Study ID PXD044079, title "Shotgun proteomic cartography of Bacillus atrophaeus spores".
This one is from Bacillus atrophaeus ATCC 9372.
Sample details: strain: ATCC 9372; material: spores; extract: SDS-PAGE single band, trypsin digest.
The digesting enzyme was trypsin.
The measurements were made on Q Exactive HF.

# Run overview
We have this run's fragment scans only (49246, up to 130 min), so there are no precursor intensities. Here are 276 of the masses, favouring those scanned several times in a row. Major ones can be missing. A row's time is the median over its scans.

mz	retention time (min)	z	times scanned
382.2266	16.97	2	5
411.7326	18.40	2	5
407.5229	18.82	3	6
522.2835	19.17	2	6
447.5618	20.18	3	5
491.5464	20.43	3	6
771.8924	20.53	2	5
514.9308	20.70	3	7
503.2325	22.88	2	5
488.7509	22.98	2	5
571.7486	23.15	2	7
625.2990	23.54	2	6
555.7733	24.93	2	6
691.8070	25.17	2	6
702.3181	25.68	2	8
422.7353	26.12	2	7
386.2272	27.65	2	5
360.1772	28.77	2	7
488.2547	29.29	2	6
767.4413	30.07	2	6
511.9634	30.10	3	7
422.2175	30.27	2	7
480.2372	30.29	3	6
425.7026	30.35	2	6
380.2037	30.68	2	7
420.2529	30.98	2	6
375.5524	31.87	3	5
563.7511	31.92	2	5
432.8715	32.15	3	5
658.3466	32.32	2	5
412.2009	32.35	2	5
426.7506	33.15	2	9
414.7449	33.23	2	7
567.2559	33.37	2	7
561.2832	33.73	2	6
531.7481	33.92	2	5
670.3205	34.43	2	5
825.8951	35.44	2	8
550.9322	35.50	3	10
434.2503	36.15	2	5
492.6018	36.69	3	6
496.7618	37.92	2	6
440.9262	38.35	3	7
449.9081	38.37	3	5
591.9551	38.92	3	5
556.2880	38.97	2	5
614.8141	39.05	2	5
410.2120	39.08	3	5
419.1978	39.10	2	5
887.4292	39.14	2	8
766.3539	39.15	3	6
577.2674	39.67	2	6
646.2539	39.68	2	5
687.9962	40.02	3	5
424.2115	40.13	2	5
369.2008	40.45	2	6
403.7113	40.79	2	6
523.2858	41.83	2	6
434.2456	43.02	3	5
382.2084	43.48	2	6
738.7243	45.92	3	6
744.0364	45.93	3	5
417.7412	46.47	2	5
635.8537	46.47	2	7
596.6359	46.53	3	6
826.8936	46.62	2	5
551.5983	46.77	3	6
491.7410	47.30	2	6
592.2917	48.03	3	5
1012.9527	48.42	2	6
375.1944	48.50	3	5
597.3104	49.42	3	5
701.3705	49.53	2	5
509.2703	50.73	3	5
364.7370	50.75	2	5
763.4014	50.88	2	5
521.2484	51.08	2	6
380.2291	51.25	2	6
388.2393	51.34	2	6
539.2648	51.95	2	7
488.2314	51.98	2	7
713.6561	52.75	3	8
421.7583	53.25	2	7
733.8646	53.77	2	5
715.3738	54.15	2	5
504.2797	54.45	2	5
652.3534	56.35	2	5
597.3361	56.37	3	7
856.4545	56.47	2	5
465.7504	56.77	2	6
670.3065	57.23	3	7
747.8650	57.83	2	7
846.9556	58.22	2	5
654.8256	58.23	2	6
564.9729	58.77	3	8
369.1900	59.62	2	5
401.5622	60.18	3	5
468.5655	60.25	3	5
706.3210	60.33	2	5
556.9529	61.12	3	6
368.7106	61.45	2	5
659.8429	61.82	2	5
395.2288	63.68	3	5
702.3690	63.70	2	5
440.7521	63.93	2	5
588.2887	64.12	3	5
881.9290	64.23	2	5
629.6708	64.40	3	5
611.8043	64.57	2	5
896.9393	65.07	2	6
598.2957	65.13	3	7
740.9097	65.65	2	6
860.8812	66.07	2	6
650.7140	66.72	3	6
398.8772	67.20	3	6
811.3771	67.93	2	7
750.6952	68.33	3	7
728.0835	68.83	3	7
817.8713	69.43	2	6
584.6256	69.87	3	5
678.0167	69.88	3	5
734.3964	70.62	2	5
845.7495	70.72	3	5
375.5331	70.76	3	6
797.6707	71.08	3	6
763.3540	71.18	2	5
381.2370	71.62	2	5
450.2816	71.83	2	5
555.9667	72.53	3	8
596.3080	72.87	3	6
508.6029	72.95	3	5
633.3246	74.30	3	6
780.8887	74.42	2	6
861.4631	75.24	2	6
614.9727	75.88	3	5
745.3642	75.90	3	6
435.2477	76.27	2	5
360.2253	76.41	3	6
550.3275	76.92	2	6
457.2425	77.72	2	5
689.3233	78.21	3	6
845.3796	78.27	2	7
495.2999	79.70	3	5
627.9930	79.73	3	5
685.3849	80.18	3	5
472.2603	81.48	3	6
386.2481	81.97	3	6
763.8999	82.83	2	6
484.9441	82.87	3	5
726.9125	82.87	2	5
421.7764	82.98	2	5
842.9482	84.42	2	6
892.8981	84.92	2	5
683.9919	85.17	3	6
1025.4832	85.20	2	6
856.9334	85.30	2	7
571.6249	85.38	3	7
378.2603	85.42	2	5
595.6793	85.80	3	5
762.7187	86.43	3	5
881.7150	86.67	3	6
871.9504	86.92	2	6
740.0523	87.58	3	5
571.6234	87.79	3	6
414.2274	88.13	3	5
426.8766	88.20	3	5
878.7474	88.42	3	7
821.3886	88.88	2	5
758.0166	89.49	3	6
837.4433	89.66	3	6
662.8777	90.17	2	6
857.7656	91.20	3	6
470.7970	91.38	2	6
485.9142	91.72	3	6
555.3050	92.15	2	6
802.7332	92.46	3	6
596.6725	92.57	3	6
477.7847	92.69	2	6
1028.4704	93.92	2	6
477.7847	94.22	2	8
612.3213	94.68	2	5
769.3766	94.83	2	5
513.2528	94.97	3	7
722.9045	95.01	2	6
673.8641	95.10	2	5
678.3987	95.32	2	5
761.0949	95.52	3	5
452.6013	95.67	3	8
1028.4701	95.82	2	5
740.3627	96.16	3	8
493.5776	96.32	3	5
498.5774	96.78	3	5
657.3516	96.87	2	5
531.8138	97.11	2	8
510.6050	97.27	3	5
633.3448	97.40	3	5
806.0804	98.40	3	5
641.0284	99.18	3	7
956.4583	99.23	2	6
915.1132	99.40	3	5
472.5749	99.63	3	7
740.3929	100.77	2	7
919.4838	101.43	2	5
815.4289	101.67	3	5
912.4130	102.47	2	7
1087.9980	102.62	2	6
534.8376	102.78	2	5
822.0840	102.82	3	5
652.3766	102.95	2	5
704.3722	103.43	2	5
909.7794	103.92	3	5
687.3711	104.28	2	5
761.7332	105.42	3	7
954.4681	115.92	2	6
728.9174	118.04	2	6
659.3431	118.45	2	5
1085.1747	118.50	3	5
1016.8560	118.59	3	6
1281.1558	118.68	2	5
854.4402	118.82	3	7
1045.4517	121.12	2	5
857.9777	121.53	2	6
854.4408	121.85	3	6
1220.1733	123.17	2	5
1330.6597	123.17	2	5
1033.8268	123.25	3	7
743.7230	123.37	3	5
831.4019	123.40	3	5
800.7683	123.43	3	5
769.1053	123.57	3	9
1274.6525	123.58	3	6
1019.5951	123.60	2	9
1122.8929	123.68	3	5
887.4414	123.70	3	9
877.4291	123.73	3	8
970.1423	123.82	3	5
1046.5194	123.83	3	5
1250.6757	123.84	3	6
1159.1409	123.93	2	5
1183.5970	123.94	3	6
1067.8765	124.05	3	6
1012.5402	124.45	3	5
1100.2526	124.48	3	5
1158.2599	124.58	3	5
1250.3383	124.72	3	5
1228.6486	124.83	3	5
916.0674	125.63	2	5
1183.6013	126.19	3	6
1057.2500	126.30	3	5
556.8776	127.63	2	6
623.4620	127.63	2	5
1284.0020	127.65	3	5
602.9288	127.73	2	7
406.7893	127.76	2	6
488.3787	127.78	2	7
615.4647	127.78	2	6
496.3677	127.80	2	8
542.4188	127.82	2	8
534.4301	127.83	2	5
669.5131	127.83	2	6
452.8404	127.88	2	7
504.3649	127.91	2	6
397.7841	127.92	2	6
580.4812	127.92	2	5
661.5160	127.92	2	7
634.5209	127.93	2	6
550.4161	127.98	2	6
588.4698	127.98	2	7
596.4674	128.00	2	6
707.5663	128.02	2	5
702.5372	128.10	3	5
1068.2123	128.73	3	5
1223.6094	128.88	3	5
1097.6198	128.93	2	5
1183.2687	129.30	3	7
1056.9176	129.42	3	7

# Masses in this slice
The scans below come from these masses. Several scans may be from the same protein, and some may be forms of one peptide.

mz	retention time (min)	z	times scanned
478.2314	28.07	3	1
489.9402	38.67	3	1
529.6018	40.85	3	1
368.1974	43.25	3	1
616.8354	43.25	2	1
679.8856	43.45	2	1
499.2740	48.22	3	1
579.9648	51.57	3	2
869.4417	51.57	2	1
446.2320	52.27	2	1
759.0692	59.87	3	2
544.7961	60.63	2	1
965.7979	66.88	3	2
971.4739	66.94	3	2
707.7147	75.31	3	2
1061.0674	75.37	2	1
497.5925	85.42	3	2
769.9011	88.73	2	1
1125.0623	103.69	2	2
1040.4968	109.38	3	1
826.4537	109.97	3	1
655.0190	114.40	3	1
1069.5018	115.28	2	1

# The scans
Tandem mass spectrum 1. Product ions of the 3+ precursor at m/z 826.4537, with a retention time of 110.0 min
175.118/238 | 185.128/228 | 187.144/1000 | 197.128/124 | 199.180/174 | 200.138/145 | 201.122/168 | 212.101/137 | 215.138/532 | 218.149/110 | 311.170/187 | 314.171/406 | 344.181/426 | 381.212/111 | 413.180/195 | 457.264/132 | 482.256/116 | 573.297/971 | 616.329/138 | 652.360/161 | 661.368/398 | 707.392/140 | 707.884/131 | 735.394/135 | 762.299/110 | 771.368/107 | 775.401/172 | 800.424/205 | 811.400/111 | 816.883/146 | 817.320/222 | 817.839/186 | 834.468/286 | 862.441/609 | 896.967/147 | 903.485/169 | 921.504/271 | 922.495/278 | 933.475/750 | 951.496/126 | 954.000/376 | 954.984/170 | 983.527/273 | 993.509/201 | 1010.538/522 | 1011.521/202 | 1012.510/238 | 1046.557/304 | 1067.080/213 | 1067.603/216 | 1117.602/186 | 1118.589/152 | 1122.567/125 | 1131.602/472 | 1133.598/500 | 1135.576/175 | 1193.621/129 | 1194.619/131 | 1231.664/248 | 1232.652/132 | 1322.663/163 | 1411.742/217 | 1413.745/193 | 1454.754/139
Suggested sequence: LIEEHLVSPVNISIASNPEFLR
Assignment confidence: 0.99
From: UDP-glucose 6-dehydrogenase (BATR1942_16035, A0ABN3ZES7)
Fragment annotation: y8 933.475; y7 862.441; y10 1133.598; y5 661.368; y9 1046.557; b7 834.468; b8 921.504; b11 1231.664; y1 175.118; int(PVN) 311.170; a2 199.180; y6 775.401; b8-H2O 903.485; b13-H2O++ 707.392; b11++ 616.329; b6 735.394; b13-NH3++ 707.884

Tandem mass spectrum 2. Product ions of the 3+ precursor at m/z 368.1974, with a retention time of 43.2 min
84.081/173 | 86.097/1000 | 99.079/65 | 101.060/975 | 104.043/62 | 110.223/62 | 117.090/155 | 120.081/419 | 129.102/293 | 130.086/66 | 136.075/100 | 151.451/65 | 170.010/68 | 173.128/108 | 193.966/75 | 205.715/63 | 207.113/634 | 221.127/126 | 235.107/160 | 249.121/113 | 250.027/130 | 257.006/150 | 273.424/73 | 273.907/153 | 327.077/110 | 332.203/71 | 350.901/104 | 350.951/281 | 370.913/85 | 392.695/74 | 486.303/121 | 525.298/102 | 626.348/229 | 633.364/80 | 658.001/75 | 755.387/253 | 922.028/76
Suggested sequence: LSFETSYKK
Assignment confidence: 0.90
From: UDP-glucose 6-dehydrogenase (BATR1942_16035, A0ABN3ZES7)
Fragment annotation: immonium L/I 86.097; immonium F 120.081; y1-H2O 129.102; y6 755.387; y5 626.348; immonium K-NH3 84.081; a2 173.128; y4 525.298; immonium Y 136.075; y1-NH3 130.086

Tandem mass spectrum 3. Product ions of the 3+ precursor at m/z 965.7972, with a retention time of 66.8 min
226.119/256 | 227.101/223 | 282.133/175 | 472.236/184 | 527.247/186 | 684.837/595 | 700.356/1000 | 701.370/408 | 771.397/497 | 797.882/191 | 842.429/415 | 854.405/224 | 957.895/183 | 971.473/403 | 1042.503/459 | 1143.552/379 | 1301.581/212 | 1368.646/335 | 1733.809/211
Suggested sequence: IVDSGVQQQTNMPEPQTAEAAPQQAEK
Assignment confidence: 0.90
From: Dihydrolipoamide acetyltransferase component of pyruvate dehydrogenase complex (BATR1942_10320, A0ABM5LYI3)
Fragment annotation: y6 700.356; y13++ 684.837; y7 771.397; y10 1042.503; y8 842.429; y9 971.473; y11 1143.552; y16-H2O++ 854.405; int(PE) 227.101; y15++ 797.882; b5 472.236

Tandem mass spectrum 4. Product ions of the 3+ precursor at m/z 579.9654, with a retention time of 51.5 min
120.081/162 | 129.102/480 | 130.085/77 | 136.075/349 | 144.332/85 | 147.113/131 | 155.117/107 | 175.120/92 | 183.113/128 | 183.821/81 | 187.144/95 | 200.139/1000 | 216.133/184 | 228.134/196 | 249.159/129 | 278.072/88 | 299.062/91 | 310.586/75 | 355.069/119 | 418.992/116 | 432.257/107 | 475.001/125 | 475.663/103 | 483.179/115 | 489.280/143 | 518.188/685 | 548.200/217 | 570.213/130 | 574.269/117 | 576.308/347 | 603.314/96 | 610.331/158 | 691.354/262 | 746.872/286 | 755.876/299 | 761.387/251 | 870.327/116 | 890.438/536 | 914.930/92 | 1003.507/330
Suggested sequence: NIEYSKIENASGGTVR
Assignment confidence: 0.99
From: Nucleotide-binding protein BATR1942_03145 (BATR1942_03145, A0ABN3Z7P7)
Fragment annotation: a2 200.139; y9 890.438; immonium Y 136.075; y6 576.308; y10 1003.507; y14++ 755.876; y14-H2O++ 746.872; y13++ 691.354; y8 761.387; b2 228.134; int(SK) 216.133; y5 489.280; y4 432.257; y1 175.120

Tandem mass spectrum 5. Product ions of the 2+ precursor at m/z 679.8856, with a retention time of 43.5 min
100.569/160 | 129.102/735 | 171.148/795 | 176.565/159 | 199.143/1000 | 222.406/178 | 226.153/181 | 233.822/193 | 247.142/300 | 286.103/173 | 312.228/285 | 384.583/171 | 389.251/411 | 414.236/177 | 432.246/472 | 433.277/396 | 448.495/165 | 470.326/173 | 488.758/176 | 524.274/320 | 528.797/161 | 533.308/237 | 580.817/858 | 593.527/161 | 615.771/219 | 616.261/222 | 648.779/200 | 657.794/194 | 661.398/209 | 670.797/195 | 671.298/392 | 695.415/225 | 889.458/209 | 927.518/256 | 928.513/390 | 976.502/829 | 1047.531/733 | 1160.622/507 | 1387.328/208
Suggested sequence: VVIASGEKADLTR
Assignment confidence: 0.90
From: Glycosyltransferase (BATR1942_00380, A0ABM5LTE0)
Fragment annotation: b2 199.143; y11++ 580.817; y9 976.502; a2 171.148; y10 1047.531; y11 1160.622; y3 389.251; y10++ 524.274; b3 312.228; y9++ 488.758

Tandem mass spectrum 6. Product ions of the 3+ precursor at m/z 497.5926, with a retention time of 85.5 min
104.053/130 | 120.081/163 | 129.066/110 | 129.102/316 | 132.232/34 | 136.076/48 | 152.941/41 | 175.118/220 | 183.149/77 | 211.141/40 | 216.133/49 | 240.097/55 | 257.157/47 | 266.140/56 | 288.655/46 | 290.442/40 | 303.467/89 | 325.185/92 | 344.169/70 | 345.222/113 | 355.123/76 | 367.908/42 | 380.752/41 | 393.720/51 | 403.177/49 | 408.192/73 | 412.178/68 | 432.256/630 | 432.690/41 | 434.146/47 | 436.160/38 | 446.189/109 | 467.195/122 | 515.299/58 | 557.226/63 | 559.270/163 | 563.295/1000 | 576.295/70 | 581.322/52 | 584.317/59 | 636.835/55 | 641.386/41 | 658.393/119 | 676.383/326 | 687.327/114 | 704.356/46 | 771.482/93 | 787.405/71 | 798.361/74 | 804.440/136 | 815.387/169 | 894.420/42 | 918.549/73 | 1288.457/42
Suggested sequence: SKDDLQQIMSAVR
Assignment confidence: 0.99
From: Nucleotide-binding protein BATR1942_03145 (BATR1942_03145, A0ABN3Z7P7)
Fragment annotation: y5 563.295; y4 432.256; y6 676.383; y1 175.118; b7 815.387; b5 559.270; y7 804.440; immonium M 104.053; b6 687.327; y3 345.222; b4 446.189; b7-NH3 798.361; b7++ 408.192; y7-NH3 787.405; b6++ 344.169; y7-H2O++ 393.720; b2 216.133; y2-NH3 257.157

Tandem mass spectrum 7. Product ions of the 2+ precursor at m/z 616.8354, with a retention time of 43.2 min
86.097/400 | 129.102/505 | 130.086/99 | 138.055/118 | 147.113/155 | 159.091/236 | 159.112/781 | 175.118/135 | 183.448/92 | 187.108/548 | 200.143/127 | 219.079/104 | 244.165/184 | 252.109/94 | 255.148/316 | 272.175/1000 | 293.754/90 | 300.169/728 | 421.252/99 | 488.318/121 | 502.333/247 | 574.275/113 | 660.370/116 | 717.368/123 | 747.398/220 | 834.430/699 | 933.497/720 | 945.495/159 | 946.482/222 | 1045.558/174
Suggested sequence: WLVSSGDKVNK
Assignment confidence: 0.99
From: Dihydrolipoamide acetyltransferase component of pyruvate dehydrogenase complex (BATR1942_10320, A0ABM5LYI3)
Fragment annotation: a2 272.175; int(VS-CO) 159.112; b2 300.169; y9 933.497; y8 834.430; int(VS) 187.108; y1-H2O 129.102; immonium L/I 86.097; immonium W 159.091; y7 747.398; y1 147.113; y4 488.318; y6 660.370; y1-NH3 130.086

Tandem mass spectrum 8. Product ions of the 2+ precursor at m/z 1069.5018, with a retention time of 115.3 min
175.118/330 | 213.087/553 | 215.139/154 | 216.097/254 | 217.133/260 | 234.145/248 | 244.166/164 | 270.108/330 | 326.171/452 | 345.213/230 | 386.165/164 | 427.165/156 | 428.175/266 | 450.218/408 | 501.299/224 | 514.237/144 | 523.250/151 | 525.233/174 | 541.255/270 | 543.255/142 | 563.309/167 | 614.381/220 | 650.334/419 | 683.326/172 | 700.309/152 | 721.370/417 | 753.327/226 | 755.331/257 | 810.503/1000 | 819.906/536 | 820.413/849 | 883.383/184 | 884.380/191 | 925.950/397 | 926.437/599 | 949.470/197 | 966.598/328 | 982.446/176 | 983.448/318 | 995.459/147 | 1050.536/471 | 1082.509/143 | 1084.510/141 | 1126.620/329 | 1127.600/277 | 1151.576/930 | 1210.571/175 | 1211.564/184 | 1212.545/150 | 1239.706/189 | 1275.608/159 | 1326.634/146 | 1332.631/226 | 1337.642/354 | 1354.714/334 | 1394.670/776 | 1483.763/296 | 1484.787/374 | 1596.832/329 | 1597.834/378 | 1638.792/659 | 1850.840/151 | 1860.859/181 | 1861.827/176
Suggested sequence: GTEPDPFGWTTEVASLSESK
Assignment confidence: 0.99
From: Branched-chain-amino-acid aminotransferase (BATR1942_17230, A0ABM5M2D0)
Fragment annotation: y11 1151.576; y15++ iso1 820.413; y13 1394.670; y15 1638.792; y15++ 819.906; y10 1050.536; y6 650.334; y7 721.370; y4 450.218; y17++ 925.950; y12 1337.642; b3-H2O 270.108; y2 234.145; y9 949.470; y5 563.309; int(PDPFGW) 700.309

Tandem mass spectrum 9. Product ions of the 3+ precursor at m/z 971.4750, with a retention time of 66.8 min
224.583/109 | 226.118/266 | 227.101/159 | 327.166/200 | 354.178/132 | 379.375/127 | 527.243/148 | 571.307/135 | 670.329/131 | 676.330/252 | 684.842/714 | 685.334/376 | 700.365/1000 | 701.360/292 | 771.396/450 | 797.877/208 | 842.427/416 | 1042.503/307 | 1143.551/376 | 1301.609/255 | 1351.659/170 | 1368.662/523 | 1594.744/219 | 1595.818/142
Suggested sequence: IVDSGVQQQTNM(ox)PEPQTAEAAPQQAEK selected as M+1
Assignment confidence: 0.80
Could also be: IVDSGVQQQTN(deam)M(ox)PEPQTAEAAPQQAEK (0.05)
The 1 Da shift has two readings: isotope or deamidation.
From: Dihydrolipoamide acetyltransferase component of pyruvate dehydrogenase complex (BATR1942_10320, A0ABM5LYI3)
Fragment annotation, taking the likeliest candidate: y6 700.365; y13++ 684.842; y13 1368.662; y7 771.396; y8 842.427; y11 1143.551; y10 1042.503; int(PQ) 226.118; y13-NH3++ 676.330; y15 1594.744; y15++ 797.877; y13-NH3 1351.659; int(PE) 227.101; int(PQTAE) 527.243; b6 571.307

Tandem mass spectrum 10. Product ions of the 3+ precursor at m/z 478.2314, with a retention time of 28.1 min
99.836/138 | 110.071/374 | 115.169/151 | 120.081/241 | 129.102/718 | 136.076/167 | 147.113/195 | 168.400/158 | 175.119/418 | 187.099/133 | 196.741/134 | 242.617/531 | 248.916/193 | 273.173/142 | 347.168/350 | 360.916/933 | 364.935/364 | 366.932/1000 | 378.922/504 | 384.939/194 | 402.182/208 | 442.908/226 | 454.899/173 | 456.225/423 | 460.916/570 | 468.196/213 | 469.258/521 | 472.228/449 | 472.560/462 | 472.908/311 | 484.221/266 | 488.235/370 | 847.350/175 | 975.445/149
Suggested sequence: EGSAIKDTFHGDR
Assignment confidence: 0.90
From: UDP-glucose 6-dehydrogenase (BATR1942_16035, A0ABN3ZES7)
Fragment annotation: y4++ 242.617; precursor-NH3+++ 472.560; precursor-H2O+++ 472.228; y1 175.119; immonium H 110.071; y8++ 488.235; y3 347.168; y4 484.221; immonium F 120.081; y8 975.445

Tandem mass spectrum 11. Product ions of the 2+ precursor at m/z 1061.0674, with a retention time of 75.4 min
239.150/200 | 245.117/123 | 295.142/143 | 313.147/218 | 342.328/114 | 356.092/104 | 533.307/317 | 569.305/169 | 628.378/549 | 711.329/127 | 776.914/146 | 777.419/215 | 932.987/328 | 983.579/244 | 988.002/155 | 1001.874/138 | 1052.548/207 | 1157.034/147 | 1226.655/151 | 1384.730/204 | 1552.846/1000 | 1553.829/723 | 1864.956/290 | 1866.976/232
Suggested sequence: KQPSQPASAAGDIEIPVTGVR
Assignment confidence: 0.90
From: Dihydrolipoamide acetyltransferase component of pyruvate dehydrogenase complex (BATR1942_10320, A0ABM5LYI3)
Fragment annotation: y16 1552.846; y6 628.378; y19++ 932.987; y19 1864.956; y9 983.579; int(QPS) 313.147; y16++ iso1 777.419; precursor-NH3++ 1052.548; y14 1384.730; b2-H2O 239.150; b5 569.305; y20-H2O++ 988.002; y12 1226.655; y16++ 776.914

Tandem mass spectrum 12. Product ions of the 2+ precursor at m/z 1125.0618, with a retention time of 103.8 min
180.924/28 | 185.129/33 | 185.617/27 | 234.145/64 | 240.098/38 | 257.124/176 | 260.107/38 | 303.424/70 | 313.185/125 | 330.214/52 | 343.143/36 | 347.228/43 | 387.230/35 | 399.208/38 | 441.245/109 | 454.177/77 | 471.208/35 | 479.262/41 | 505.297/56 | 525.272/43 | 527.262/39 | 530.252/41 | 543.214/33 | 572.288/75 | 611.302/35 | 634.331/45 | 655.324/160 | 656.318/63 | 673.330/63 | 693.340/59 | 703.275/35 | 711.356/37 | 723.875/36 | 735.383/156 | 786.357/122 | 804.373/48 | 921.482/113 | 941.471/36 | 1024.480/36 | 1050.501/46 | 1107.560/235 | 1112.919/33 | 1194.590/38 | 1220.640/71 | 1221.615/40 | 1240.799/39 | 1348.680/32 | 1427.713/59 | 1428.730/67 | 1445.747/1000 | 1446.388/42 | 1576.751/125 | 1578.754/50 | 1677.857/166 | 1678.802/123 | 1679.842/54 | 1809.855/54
Suggested sequence: AIQQMTMPQLGESVTEGTISK
Assignment confidence: 0.99
From: Dihydrolipoamide acetyltransferase component of pyruvate dehydrogenase complex (BATR1942_10320, A0ABM5LYI3)
Fragment annotation: y14 1445.747; y11 1107.560; int(QQ) 257.124; y16 1677.857; b6-H2O 655.324; y7 735.383; b3 313.185; b7-H2O 786.357; y9 921.482; b4 441.245; b5 572.288; y12 1220.640; y14-NH3 1428.730; y2 234.145; b6-NH3 656.318; b6 673.330; y14-H2O 1427.713; y5 505.297; b7 804.373; y6 634.331; y3 347.228; int(QM) 260.107; y19-NH3++ 1024.480; b2 185.129; y13 1348.680

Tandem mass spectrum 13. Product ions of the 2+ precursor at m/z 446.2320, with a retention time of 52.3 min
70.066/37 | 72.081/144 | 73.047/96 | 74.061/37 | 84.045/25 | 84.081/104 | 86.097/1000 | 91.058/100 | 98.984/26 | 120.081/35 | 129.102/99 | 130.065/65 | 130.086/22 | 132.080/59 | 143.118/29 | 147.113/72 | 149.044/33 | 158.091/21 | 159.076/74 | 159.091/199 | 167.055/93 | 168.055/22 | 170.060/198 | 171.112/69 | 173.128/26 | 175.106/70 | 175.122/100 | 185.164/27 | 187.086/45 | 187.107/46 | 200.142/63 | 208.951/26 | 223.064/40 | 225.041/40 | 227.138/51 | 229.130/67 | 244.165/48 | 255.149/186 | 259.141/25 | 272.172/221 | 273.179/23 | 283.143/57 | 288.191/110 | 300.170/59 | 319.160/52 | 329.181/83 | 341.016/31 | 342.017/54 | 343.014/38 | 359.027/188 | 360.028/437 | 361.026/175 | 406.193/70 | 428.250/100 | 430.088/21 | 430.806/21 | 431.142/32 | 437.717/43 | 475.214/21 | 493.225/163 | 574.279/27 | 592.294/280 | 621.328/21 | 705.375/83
Relative to scan 7, the neutral mass is about 341.21 Da lighter. Shared peaks include scan 7's b2 and y1. Shifted by that mass: scan 7's y6 to 319.160 (y3 here), y7 to 406.193 (y4 here), y8 to 493.225 (y5 here), y9 to 592.294 (y6 here).
Suggested sequence: WLVSSGDK
Assignment confidence: 0.99
From: Dihydrolipoamide acetyltransferase component of pyruvate dehydrogenase complex (BATR1942_10320, A0ABM5LYI3)
Fragment annotation: immonium L/I 86.097; y6 592.294; a2 272.172; immonium W 159.091; y5 493.225; immonium V 72.081; immonium K-NH3 84.081; y1-H2O 129.102; y7 705.375; y1 147.113; y4 406.193; b2 300.170; y3 319.160; int(VS) 187.107; precursor-NH3++ 437.717; y6-H2O 574.279; y1-NH3 130.086; y5-H2O 475.214

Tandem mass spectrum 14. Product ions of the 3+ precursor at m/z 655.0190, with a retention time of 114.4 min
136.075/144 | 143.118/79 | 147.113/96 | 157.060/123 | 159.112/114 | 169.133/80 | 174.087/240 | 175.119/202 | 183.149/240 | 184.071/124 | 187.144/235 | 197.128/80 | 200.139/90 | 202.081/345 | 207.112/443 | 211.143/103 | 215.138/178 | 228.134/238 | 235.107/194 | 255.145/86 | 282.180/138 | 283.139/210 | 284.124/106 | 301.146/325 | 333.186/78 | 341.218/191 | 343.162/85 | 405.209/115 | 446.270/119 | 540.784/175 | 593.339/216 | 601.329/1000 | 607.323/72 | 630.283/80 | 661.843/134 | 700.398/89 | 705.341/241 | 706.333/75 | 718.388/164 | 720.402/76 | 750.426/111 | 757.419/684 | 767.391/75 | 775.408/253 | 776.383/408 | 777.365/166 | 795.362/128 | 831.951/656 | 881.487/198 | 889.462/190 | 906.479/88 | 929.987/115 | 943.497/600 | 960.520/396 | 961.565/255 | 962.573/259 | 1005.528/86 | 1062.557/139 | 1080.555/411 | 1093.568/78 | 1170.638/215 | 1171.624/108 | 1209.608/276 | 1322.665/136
Suggested sequence: NSVLNLLEHWGVPVTER
Assignment confidence: 0.99
From: Branched-chain-amino-acid aminotransferase (BATR1942_17230, A0ABM5M2D0)
Fragment annotation: y5 601.329; y7 757.419; y14++ 831.951; y8 943.497; y9 1080.555; b2 202.081; b3 301.146; y10 1209.608; y13++ 775.408; a2 174.087; int(LN) 228.134; b3-H2O 283.139; y1 175.119; y15++ 881.487; int(LNL) 341.218; y9++ 540.784; y12++ 718.388; y9-H2O 1062.557; y11 1322.665; y11++ 661.843; b2-H2O 184.071; y3 405.209; b3-NH3 284.124; int(LN-CO) 200.139; y6 700.398; int(VP-CO) 169.133; int(VP) 197.128

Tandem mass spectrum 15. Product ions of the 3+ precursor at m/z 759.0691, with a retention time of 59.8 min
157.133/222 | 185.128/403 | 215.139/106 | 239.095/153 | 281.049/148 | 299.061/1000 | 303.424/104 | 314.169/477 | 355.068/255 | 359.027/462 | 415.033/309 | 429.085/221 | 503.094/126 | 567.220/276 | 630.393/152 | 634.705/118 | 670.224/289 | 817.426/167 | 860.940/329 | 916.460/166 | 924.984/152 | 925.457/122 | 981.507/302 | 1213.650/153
Suggested sequence: LAELQSGYTVSKDHVTAQSLK
Assignment confidence: 0.90
From: Glycosyltransferase (BATR1942_00380, A0ABM5LTE0)
Fragment annotation: b3 314.169; b2 185.128; y16++ 860.940; y18++ 981.507; a2 157.133; y15++ 817.426; y17-NH3++ 916.460; y11 1213.650; y17++ 924.984

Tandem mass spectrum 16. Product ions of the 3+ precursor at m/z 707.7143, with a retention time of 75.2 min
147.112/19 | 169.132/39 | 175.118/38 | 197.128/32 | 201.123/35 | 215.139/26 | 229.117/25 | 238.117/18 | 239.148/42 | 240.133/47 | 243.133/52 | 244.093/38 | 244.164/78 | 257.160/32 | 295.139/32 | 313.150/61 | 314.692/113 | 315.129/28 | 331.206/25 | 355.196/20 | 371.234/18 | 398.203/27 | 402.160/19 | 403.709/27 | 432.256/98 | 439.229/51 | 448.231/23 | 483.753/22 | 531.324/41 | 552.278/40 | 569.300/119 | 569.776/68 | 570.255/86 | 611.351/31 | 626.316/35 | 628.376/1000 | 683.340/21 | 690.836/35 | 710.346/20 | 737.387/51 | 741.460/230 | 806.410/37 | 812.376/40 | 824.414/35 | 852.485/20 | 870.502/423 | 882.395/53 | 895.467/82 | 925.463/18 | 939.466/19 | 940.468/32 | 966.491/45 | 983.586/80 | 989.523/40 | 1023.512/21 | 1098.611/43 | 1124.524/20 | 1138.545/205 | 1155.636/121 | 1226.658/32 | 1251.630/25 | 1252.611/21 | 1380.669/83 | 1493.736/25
The same neutral mass as scan 11, at another charge and at about the same time. Shared peaks include that scan's b5, y6, y9 and y12.
Suggested sequence: KQPSQPASAAGDIEIPVTGVR
Assignment confidence: 0.99
From: Dihydrolipoamide acetyltransferase component of pyruvate dehydrogenase complex (BATR1942_10320, A0ABM5LYI3)
Fragment annotation: y6 628.376; y8 870.502; y7 741.460; b12 1138.545; y11 1155.636; b5 569.300; y6++ 314.692; y4 432.256; b14 1380.669; b9 895.467; y9 983.586; b12++ 569.776; int(QPS) 313.150; int(IE) 243.133; b9-H2O++ 439.229; b7 737.387; b2-NH3 240.133; b10 966.491; y10 1098.611; b2-H2O 239.148; y5 531.324; b5-NH3 552.278; int(PV-CO) 169.132; int(AGD) 244.093; y1 175.118; b8-H2O 806.410; int(VT) 201.123; b14++ 690.836; b8 824.414; b13++ 626.316; int(QPS-H2O) 295.139; y12 1226.658; int(PV) 197.128; b2 257.160; y6-NH3 611.351; int(AAGD) 315.129; b8-H2O++ 403.709; int(PASAA) 398.203; int(IE-CO) 215.139; int(DI) 229.117; y3 331.206; b13 1251.630; b15 1493.736; b9++ 448.231; b10++ 483.753; b11 1023.512; y8-H2O 852.485; int(PVTG) 355.196; y7++ 371.234

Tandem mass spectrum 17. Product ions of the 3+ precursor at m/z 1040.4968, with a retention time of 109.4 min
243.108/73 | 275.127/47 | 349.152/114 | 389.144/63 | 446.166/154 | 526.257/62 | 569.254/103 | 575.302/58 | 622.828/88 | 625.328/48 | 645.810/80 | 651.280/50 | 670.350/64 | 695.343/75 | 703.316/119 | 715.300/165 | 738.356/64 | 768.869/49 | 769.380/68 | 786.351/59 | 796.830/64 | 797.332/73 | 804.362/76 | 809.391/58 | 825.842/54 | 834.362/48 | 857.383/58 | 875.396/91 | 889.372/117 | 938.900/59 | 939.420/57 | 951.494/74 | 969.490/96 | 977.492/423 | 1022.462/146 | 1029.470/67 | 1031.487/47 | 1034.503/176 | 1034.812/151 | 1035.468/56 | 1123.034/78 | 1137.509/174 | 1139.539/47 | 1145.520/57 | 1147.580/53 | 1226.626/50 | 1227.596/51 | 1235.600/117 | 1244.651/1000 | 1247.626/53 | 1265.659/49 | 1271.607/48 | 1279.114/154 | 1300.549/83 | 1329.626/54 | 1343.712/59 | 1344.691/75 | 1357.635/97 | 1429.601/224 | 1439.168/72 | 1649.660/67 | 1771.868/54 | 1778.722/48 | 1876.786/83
Suggested sequence: QNYGVSPENMVQFMNNKGELNVVYTSR selected as M+1
Assignment confidence: 0.90
From: Glycosyltransferase (BATR1942_00380, A0ABM5LTE0)
Fragment annotation: precursor-NH3+++ 1034.503; y22++ 1279.114; b4-NH3 446.166; y21++ 1235.600; b8 875.396; b2 243.108; b3-NH3 389.144; y4 526.257; b8-H2O 857.383; y15 1771.868; y5 625.328

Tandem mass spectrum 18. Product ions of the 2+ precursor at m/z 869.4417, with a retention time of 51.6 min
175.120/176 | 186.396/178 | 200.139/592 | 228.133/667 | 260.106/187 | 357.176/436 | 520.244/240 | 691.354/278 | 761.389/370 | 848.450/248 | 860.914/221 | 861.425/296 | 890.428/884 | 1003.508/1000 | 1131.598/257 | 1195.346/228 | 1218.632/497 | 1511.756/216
Same neutral mass as scan 4, in a different charge state and at about the same time. Recurring here: scan 4's b2, y1, y8, y9, y10 and y13++.
Suggested sequence: NIEYSKIENASGGTVR
Assignment confidence: 0.99
From: Nucleotide-binding protein BATR1942_03145 (BATR1942_03145, A0ABN3Z7P7)
Fragment annotation: y10 1003.508; y9 890.428; b2 228.133; a2 200.139; y12 1218.632; b3 357.176; y8 761.389; y13++ 691.354; y11 1131.598; b7 848.450; b4 520.244; precursor-NH3++ 860.914; y1 175.120

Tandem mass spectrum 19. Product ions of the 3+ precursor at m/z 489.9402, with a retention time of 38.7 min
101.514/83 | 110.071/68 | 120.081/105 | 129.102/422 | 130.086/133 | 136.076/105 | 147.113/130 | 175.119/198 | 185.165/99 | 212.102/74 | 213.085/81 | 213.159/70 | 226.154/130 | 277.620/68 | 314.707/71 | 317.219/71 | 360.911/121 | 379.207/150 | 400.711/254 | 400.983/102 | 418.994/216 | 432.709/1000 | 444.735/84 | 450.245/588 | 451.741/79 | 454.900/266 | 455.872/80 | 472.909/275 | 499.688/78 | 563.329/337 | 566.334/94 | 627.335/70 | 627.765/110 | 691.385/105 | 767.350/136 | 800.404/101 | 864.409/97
Suggested sequence: KPKPDPNQLAFGR
Assignment confidence: 0.99
From: Branched-chain-amino-acid aminotransferase (BATR1942_17230, A0ABM5M2D0)
Fragment annotation: y4 450.245; y5 563.329; y1 175.119; y3 379.207; b2 226.154; y6 691.385; immonium F 120.081; b5 566.334; b8-NH3++ 444.735; y8++ 451.741

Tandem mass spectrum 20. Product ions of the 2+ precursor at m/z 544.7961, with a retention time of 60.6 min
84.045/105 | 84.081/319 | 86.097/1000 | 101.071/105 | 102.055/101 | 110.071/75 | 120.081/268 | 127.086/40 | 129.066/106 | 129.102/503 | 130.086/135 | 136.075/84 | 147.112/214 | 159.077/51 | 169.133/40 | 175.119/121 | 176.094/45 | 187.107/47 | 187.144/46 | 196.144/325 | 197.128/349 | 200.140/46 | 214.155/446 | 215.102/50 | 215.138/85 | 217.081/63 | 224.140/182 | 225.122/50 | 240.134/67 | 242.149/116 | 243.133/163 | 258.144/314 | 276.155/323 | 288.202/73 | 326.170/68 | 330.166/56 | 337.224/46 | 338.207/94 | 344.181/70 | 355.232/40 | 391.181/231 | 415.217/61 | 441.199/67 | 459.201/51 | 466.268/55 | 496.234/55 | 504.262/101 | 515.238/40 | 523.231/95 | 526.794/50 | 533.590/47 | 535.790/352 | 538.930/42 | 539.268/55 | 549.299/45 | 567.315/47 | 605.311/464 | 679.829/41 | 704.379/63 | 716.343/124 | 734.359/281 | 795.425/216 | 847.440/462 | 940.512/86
Suggested sequence: QILETIDEK
Assignment confidence: 0.99
From: Dihydrolipoamide acetyltransferase component of pyruvate dehydrogenase complex (BATR1942_10320, A0ABM5LYI3)
Fragment annotation: immonium L/I 86.097; y1-H2O 129.102; y5 605.311; y7 847.440; a2 214.155; precursor-H2O++ 535.790; int(TI-H2O) 197.128; y2 276.155; immonium K-NH3 84.081; y2-H2O 258.144; y6 734.359; y3 391.181; b7-H2O 795.425; y1 147.112; b2-H2O 224.140; int(LE) 243.133; y1-NH3 130.086; y6-H2O 716.343; b2 242.149; immonium E-H2O 84.045; a1 101.071; y4 504.262; immonium E 102.055; b3-NH3 338.207; int(TI) 215.138; int(LET) 344.181; int(LET-H2O) 326.170; y7-H2O++ 415.217; int(TID) 330.166; b4-H2O 466.268; b2-NH3 225.122; b5-H2O 567.315; int(TI-CO) 187.144; b3-H2O 337.224; b3 355.232

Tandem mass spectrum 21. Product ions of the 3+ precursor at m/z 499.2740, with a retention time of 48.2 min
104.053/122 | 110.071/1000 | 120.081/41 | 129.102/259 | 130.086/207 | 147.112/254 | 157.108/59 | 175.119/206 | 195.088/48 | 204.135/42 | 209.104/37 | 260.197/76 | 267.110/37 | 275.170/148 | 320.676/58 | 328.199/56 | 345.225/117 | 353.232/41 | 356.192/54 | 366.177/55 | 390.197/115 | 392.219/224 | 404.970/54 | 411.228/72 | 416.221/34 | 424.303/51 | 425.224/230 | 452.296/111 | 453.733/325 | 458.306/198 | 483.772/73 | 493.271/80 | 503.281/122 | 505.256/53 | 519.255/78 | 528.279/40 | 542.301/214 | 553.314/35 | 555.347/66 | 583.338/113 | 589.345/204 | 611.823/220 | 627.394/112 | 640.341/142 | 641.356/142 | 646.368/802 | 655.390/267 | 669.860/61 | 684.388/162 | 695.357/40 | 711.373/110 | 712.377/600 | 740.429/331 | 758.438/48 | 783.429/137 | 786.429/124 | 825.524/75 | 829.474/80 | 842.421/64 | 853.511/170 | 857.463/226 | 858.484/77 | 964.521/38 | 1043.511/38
Suggested sequence: RPVVMEHGMIAVR selected as M+1
Assignment confidence: 0.99
From: Dihydrolipoamide acetyltransferase component of pyruvate dehydrogenase complex (BATR1942_10320, A0ABM5LYI3)
Fragment annotation: immonium H 110.071; y6 646.368; b6 712.377; b8++ 453.733; b7++ 425.224; y7++ 392.219; y1 175.119; y5 589.345; y4 458.306; a6 684.388; y7 783.429; immonium M 104.053; y3 345.225; b5 583.338; b4 452.296; precursor-NH3+++ 493.271; b9++ 519.255; a5 555.347; y12++ 669.860; y1-H2O 157.108; y3-NH3 328.199; a4 424.303; int(HG) 195.088; b3 353.232; b6-NH3 695.357; y9 1043.511; int(EH) 267.110; b7-H2O++ 416.221

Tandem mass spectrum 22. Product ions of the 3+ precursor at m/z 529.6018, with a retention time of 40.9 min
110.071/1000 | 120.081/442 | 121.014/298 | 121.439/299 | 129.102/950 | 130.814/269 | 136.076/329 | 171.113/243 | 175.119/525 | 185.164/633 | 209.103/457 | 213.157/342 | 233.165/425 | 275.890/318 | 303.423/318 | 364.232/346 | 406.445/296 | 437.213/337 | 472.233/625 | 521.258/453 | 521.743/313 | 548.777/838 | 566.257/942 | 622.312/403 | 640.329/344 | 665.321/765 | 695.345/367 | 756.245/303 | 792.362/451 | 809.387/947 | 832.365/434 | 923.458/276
Suggested sequence: HAVEEVLNNDRYK
Assignment confidence: 0.99
From: Glycosyltransferase (BATR1942_00380, A0ABM5LTE0)
Fragment annotation: immonium H 110.071; y1-H2O 129.102; y6 809.387; b5 566.257; b6 665.321; b2 209.103; y6-NH3 792.362; y5 695.345; b4 437.213; immonium Y 136.076

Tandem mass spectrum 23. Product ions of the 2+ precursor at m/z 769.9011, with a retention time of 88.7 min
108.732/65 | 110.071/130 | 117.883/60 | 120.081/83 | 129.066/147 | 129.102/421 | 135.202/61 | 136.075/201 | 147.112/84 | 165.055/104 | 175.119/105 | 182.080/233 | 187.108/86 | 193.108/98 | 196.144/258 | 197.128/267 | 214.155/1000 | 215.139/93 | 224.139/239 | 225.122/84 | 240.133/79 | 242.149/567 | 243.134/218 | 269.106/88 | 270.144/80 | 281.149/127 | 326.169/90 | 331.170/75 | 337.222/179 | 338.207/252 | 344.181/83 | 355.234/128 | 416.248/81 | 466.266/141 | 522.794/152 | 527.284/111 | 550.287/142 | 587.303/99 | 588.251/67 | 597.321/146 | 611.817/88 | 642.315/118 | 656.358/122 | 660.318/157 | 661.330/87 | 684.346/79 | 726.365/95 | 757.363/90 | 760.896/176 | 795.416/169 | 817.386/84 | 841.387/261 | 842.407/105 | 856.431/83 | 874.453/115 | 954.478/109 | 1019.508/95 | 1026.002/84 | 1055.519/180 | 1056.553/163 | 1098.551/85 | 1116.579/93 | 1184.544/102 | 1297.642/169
Relative to scan 20, the neutral mass is about 450.21 Da heavier. Shared peaks include that scan's b2 and b3. Shifted by that mass: that scan's y1 to 597.321 (y5 here), y2 to 726.365 (y6 here), y3 to 841.387 (y7 here), y4 to 954.478 (y8 here), y5 to 1055.519 (y9 here).
Suggested sequence: QILETIDEKTSVY
Assignment confidence: 0.99
From: Dihydrolipoamide acetyltransferase component of pyruvate dehydrogenase complex (BATR1942_10320, A0ABM5LYI3)
Fragment annotation: a2 214.155; b2 242.149; int(TI-H2O) 197.128; y7 841.387; b3-NH3 338.207; b2-H2O 224.139; y1 182.080; int(LE) 243.134; immonium Y 136.075; y9 1055.519; b3-H2O 337.222; precursor-H2O++ 760.896; b7-H2O 795.416; y11 1297.642; y5 597.321; b4-H2O 466.266; b3 355.234; y2 281.149; y8 954.478; y6 726.365; int(TI) 215.139; int(LET-H2O) 326.169; int(SV) 187.108; b2-NH3 225.122; int(LET) 344.181; int(KTSV) 416.248

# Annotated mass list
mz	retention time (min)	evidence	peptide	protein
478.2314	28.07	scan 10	EGSAIKDTFHGDR	UDP-glucose 6-dehydrogenase (A0ABN3ZES7)
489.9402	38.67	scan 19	KPKPDPNQLAFGR	Branched-chain-amino-acid aminotransferase (A0ABM5M2D0)
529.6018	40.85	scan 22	HAVEEVLNNDRYK	Glycosyltransferase (A0ABM5LTE0)
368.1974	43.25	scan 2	LSFETSYKK	UDP-glucose 6-dehydrogenase (A0ABN3ZES7)
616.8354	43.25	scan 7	WLVSSGDKVNK	Dihydrolipoamide acetyltransferase component of pyruvate dehydrogenase complex (A0ABM5LYI3)
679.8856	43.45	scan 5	VVIASGEKADLTR	Glycosyltransferase (A0ABM5LTE0)
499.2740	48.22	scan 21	RPVVMEHGMIAVR selected as M+1	Dihydrolipoamide acetyltransferase component of pyruvate dehydrogenase complex (A0ABM5LYI3)
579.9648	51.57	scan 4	NIEYSKIENASGGTVR	Nucleotide-binding protein BATR1942_03145 (A0ABN3Z7P7)
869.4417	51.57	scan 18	NIEYSKIENASGGTVR	Nucleotide-binding protein BATR1942_03145 (A0ABN3Z7P7)
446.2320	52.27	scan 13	WLVSSGDK	Dihydrolipoamide acetyltransferase component of pyruvate dehydrogenase complex (A0ABM5LYI3)
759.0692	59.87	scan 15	LAELQSGYTVSKDHVTAQSLK	Glycosyltransferase (A0ABM5LTE0)
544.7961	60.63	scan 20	QILETIDEK	Dihydrolipoamide acetyltransferase component of pyruvate dehydrogenase complex (A0ABM5LYI3)
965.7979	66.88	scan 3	IVDSGVQQQTNMPEPQTAEAAPQQAEK	Dihydrolipoamide acetyltransferase component of pyruvate dehydrogenase complex (A0ABM5LYI3)
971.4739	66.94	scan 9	IVDSGVQQQTNM(ox)PEPQTAEAAPQQAEK selected as M+1 (uncertain)	Dihydrolipoamide acetyltransferase component of pyruvate dehydrogenase complex (A0ABM5LYI3)
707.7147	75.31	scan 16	KQPSQPASAAGDIEIPVTGVR	Dihydrolipoamide acetyltransferase component of pyruvate dehydrogenase complex (A0ABM5LYI3)
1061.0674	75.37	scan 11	KQPSQPASAAGDIEIPVTGVR	Dihydrolipoamide acetyltransferase component of pyruvate dehydrogenase complex (A0ABM5LYI3)
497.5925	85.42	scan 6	SKDDLQQIMSAVR	Nucleotide-binding protein BATR1942_03145 (A0ABN3Z7P7)
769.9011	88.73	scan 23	QILETIDEKTSVY	Dihydrolipoamide acetyltransferase component of pyruvate dehydrogenase complex (A0ABM5LYI3)
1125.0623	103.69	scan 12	AIQQMTMPQLGESVTEGTISK	Dihydrolipoamide acetyltransferase component of pyruvate dehydrogenase complex (A0ABM5LYI3)
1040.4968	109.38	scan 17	QNYGVSPENMVQFMNNKGELNVVYTSR selected as M+1	Glycosyltransferase (A0ABM5LTE0)
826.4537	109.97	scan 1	LIEEHLVSPVNISIASNPEFLR	UDP-glucose 6-dehydrogenase (A0ABN3ZES7)
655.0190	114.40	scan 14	NSVLNLLEHWGVPVTER	Branched-chain-amino-acid aminotransferase (A0ABM5M2D0)
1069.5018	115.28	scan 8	GTEPDPFGWTTEVASLSESK	Branched-chain-amino-acid aminotransferase (A0ABM5M2D0)

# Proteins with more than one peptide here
- Scans 1, 2 and 10: 3 peptides of UDP-glucose 6-dehydrogenase (BATR1942_16035, A0ABN3ZES7). These scans cover residues 64-72 and 133-167 of its 438 residues.
- Scans 3, 7, 9, 11, 12, 13, 16, 20, 21 and 23: 8 peptides of Dihydrolipoamide acetyltransferase component of pyruvate dehydrogenase complex (BATR1942_10320, A0ABM5LYI3). These scans cover residues 2-33, 152-199, 368-380 and 408-420 of its 420 residues.
- Scans 4, 6 and 18: 2 peptides of Nucleotide-binding protein BATR1942_03145 (BATR1942_03145, A0ABN3Z7P7). These scans cover residues 79-94 and 137-149 of its 163 residues.
- Scans 5, 15, 17 and 22: 4 peptides of Glycosyltransferase (BATR1942_00380, A0ABM5LTE0). These scans cover residues 162-188, 257-269 and 330-363 of its 394 residues.
- Scans 8, 14 and 19: 3 peptides of Branched-chain-amino-acid aminotransferase (BATR1942_17230, A0ABM5M2D0). These scans cover residues 15-27, 263-279 and 344-363 of its 363 residues.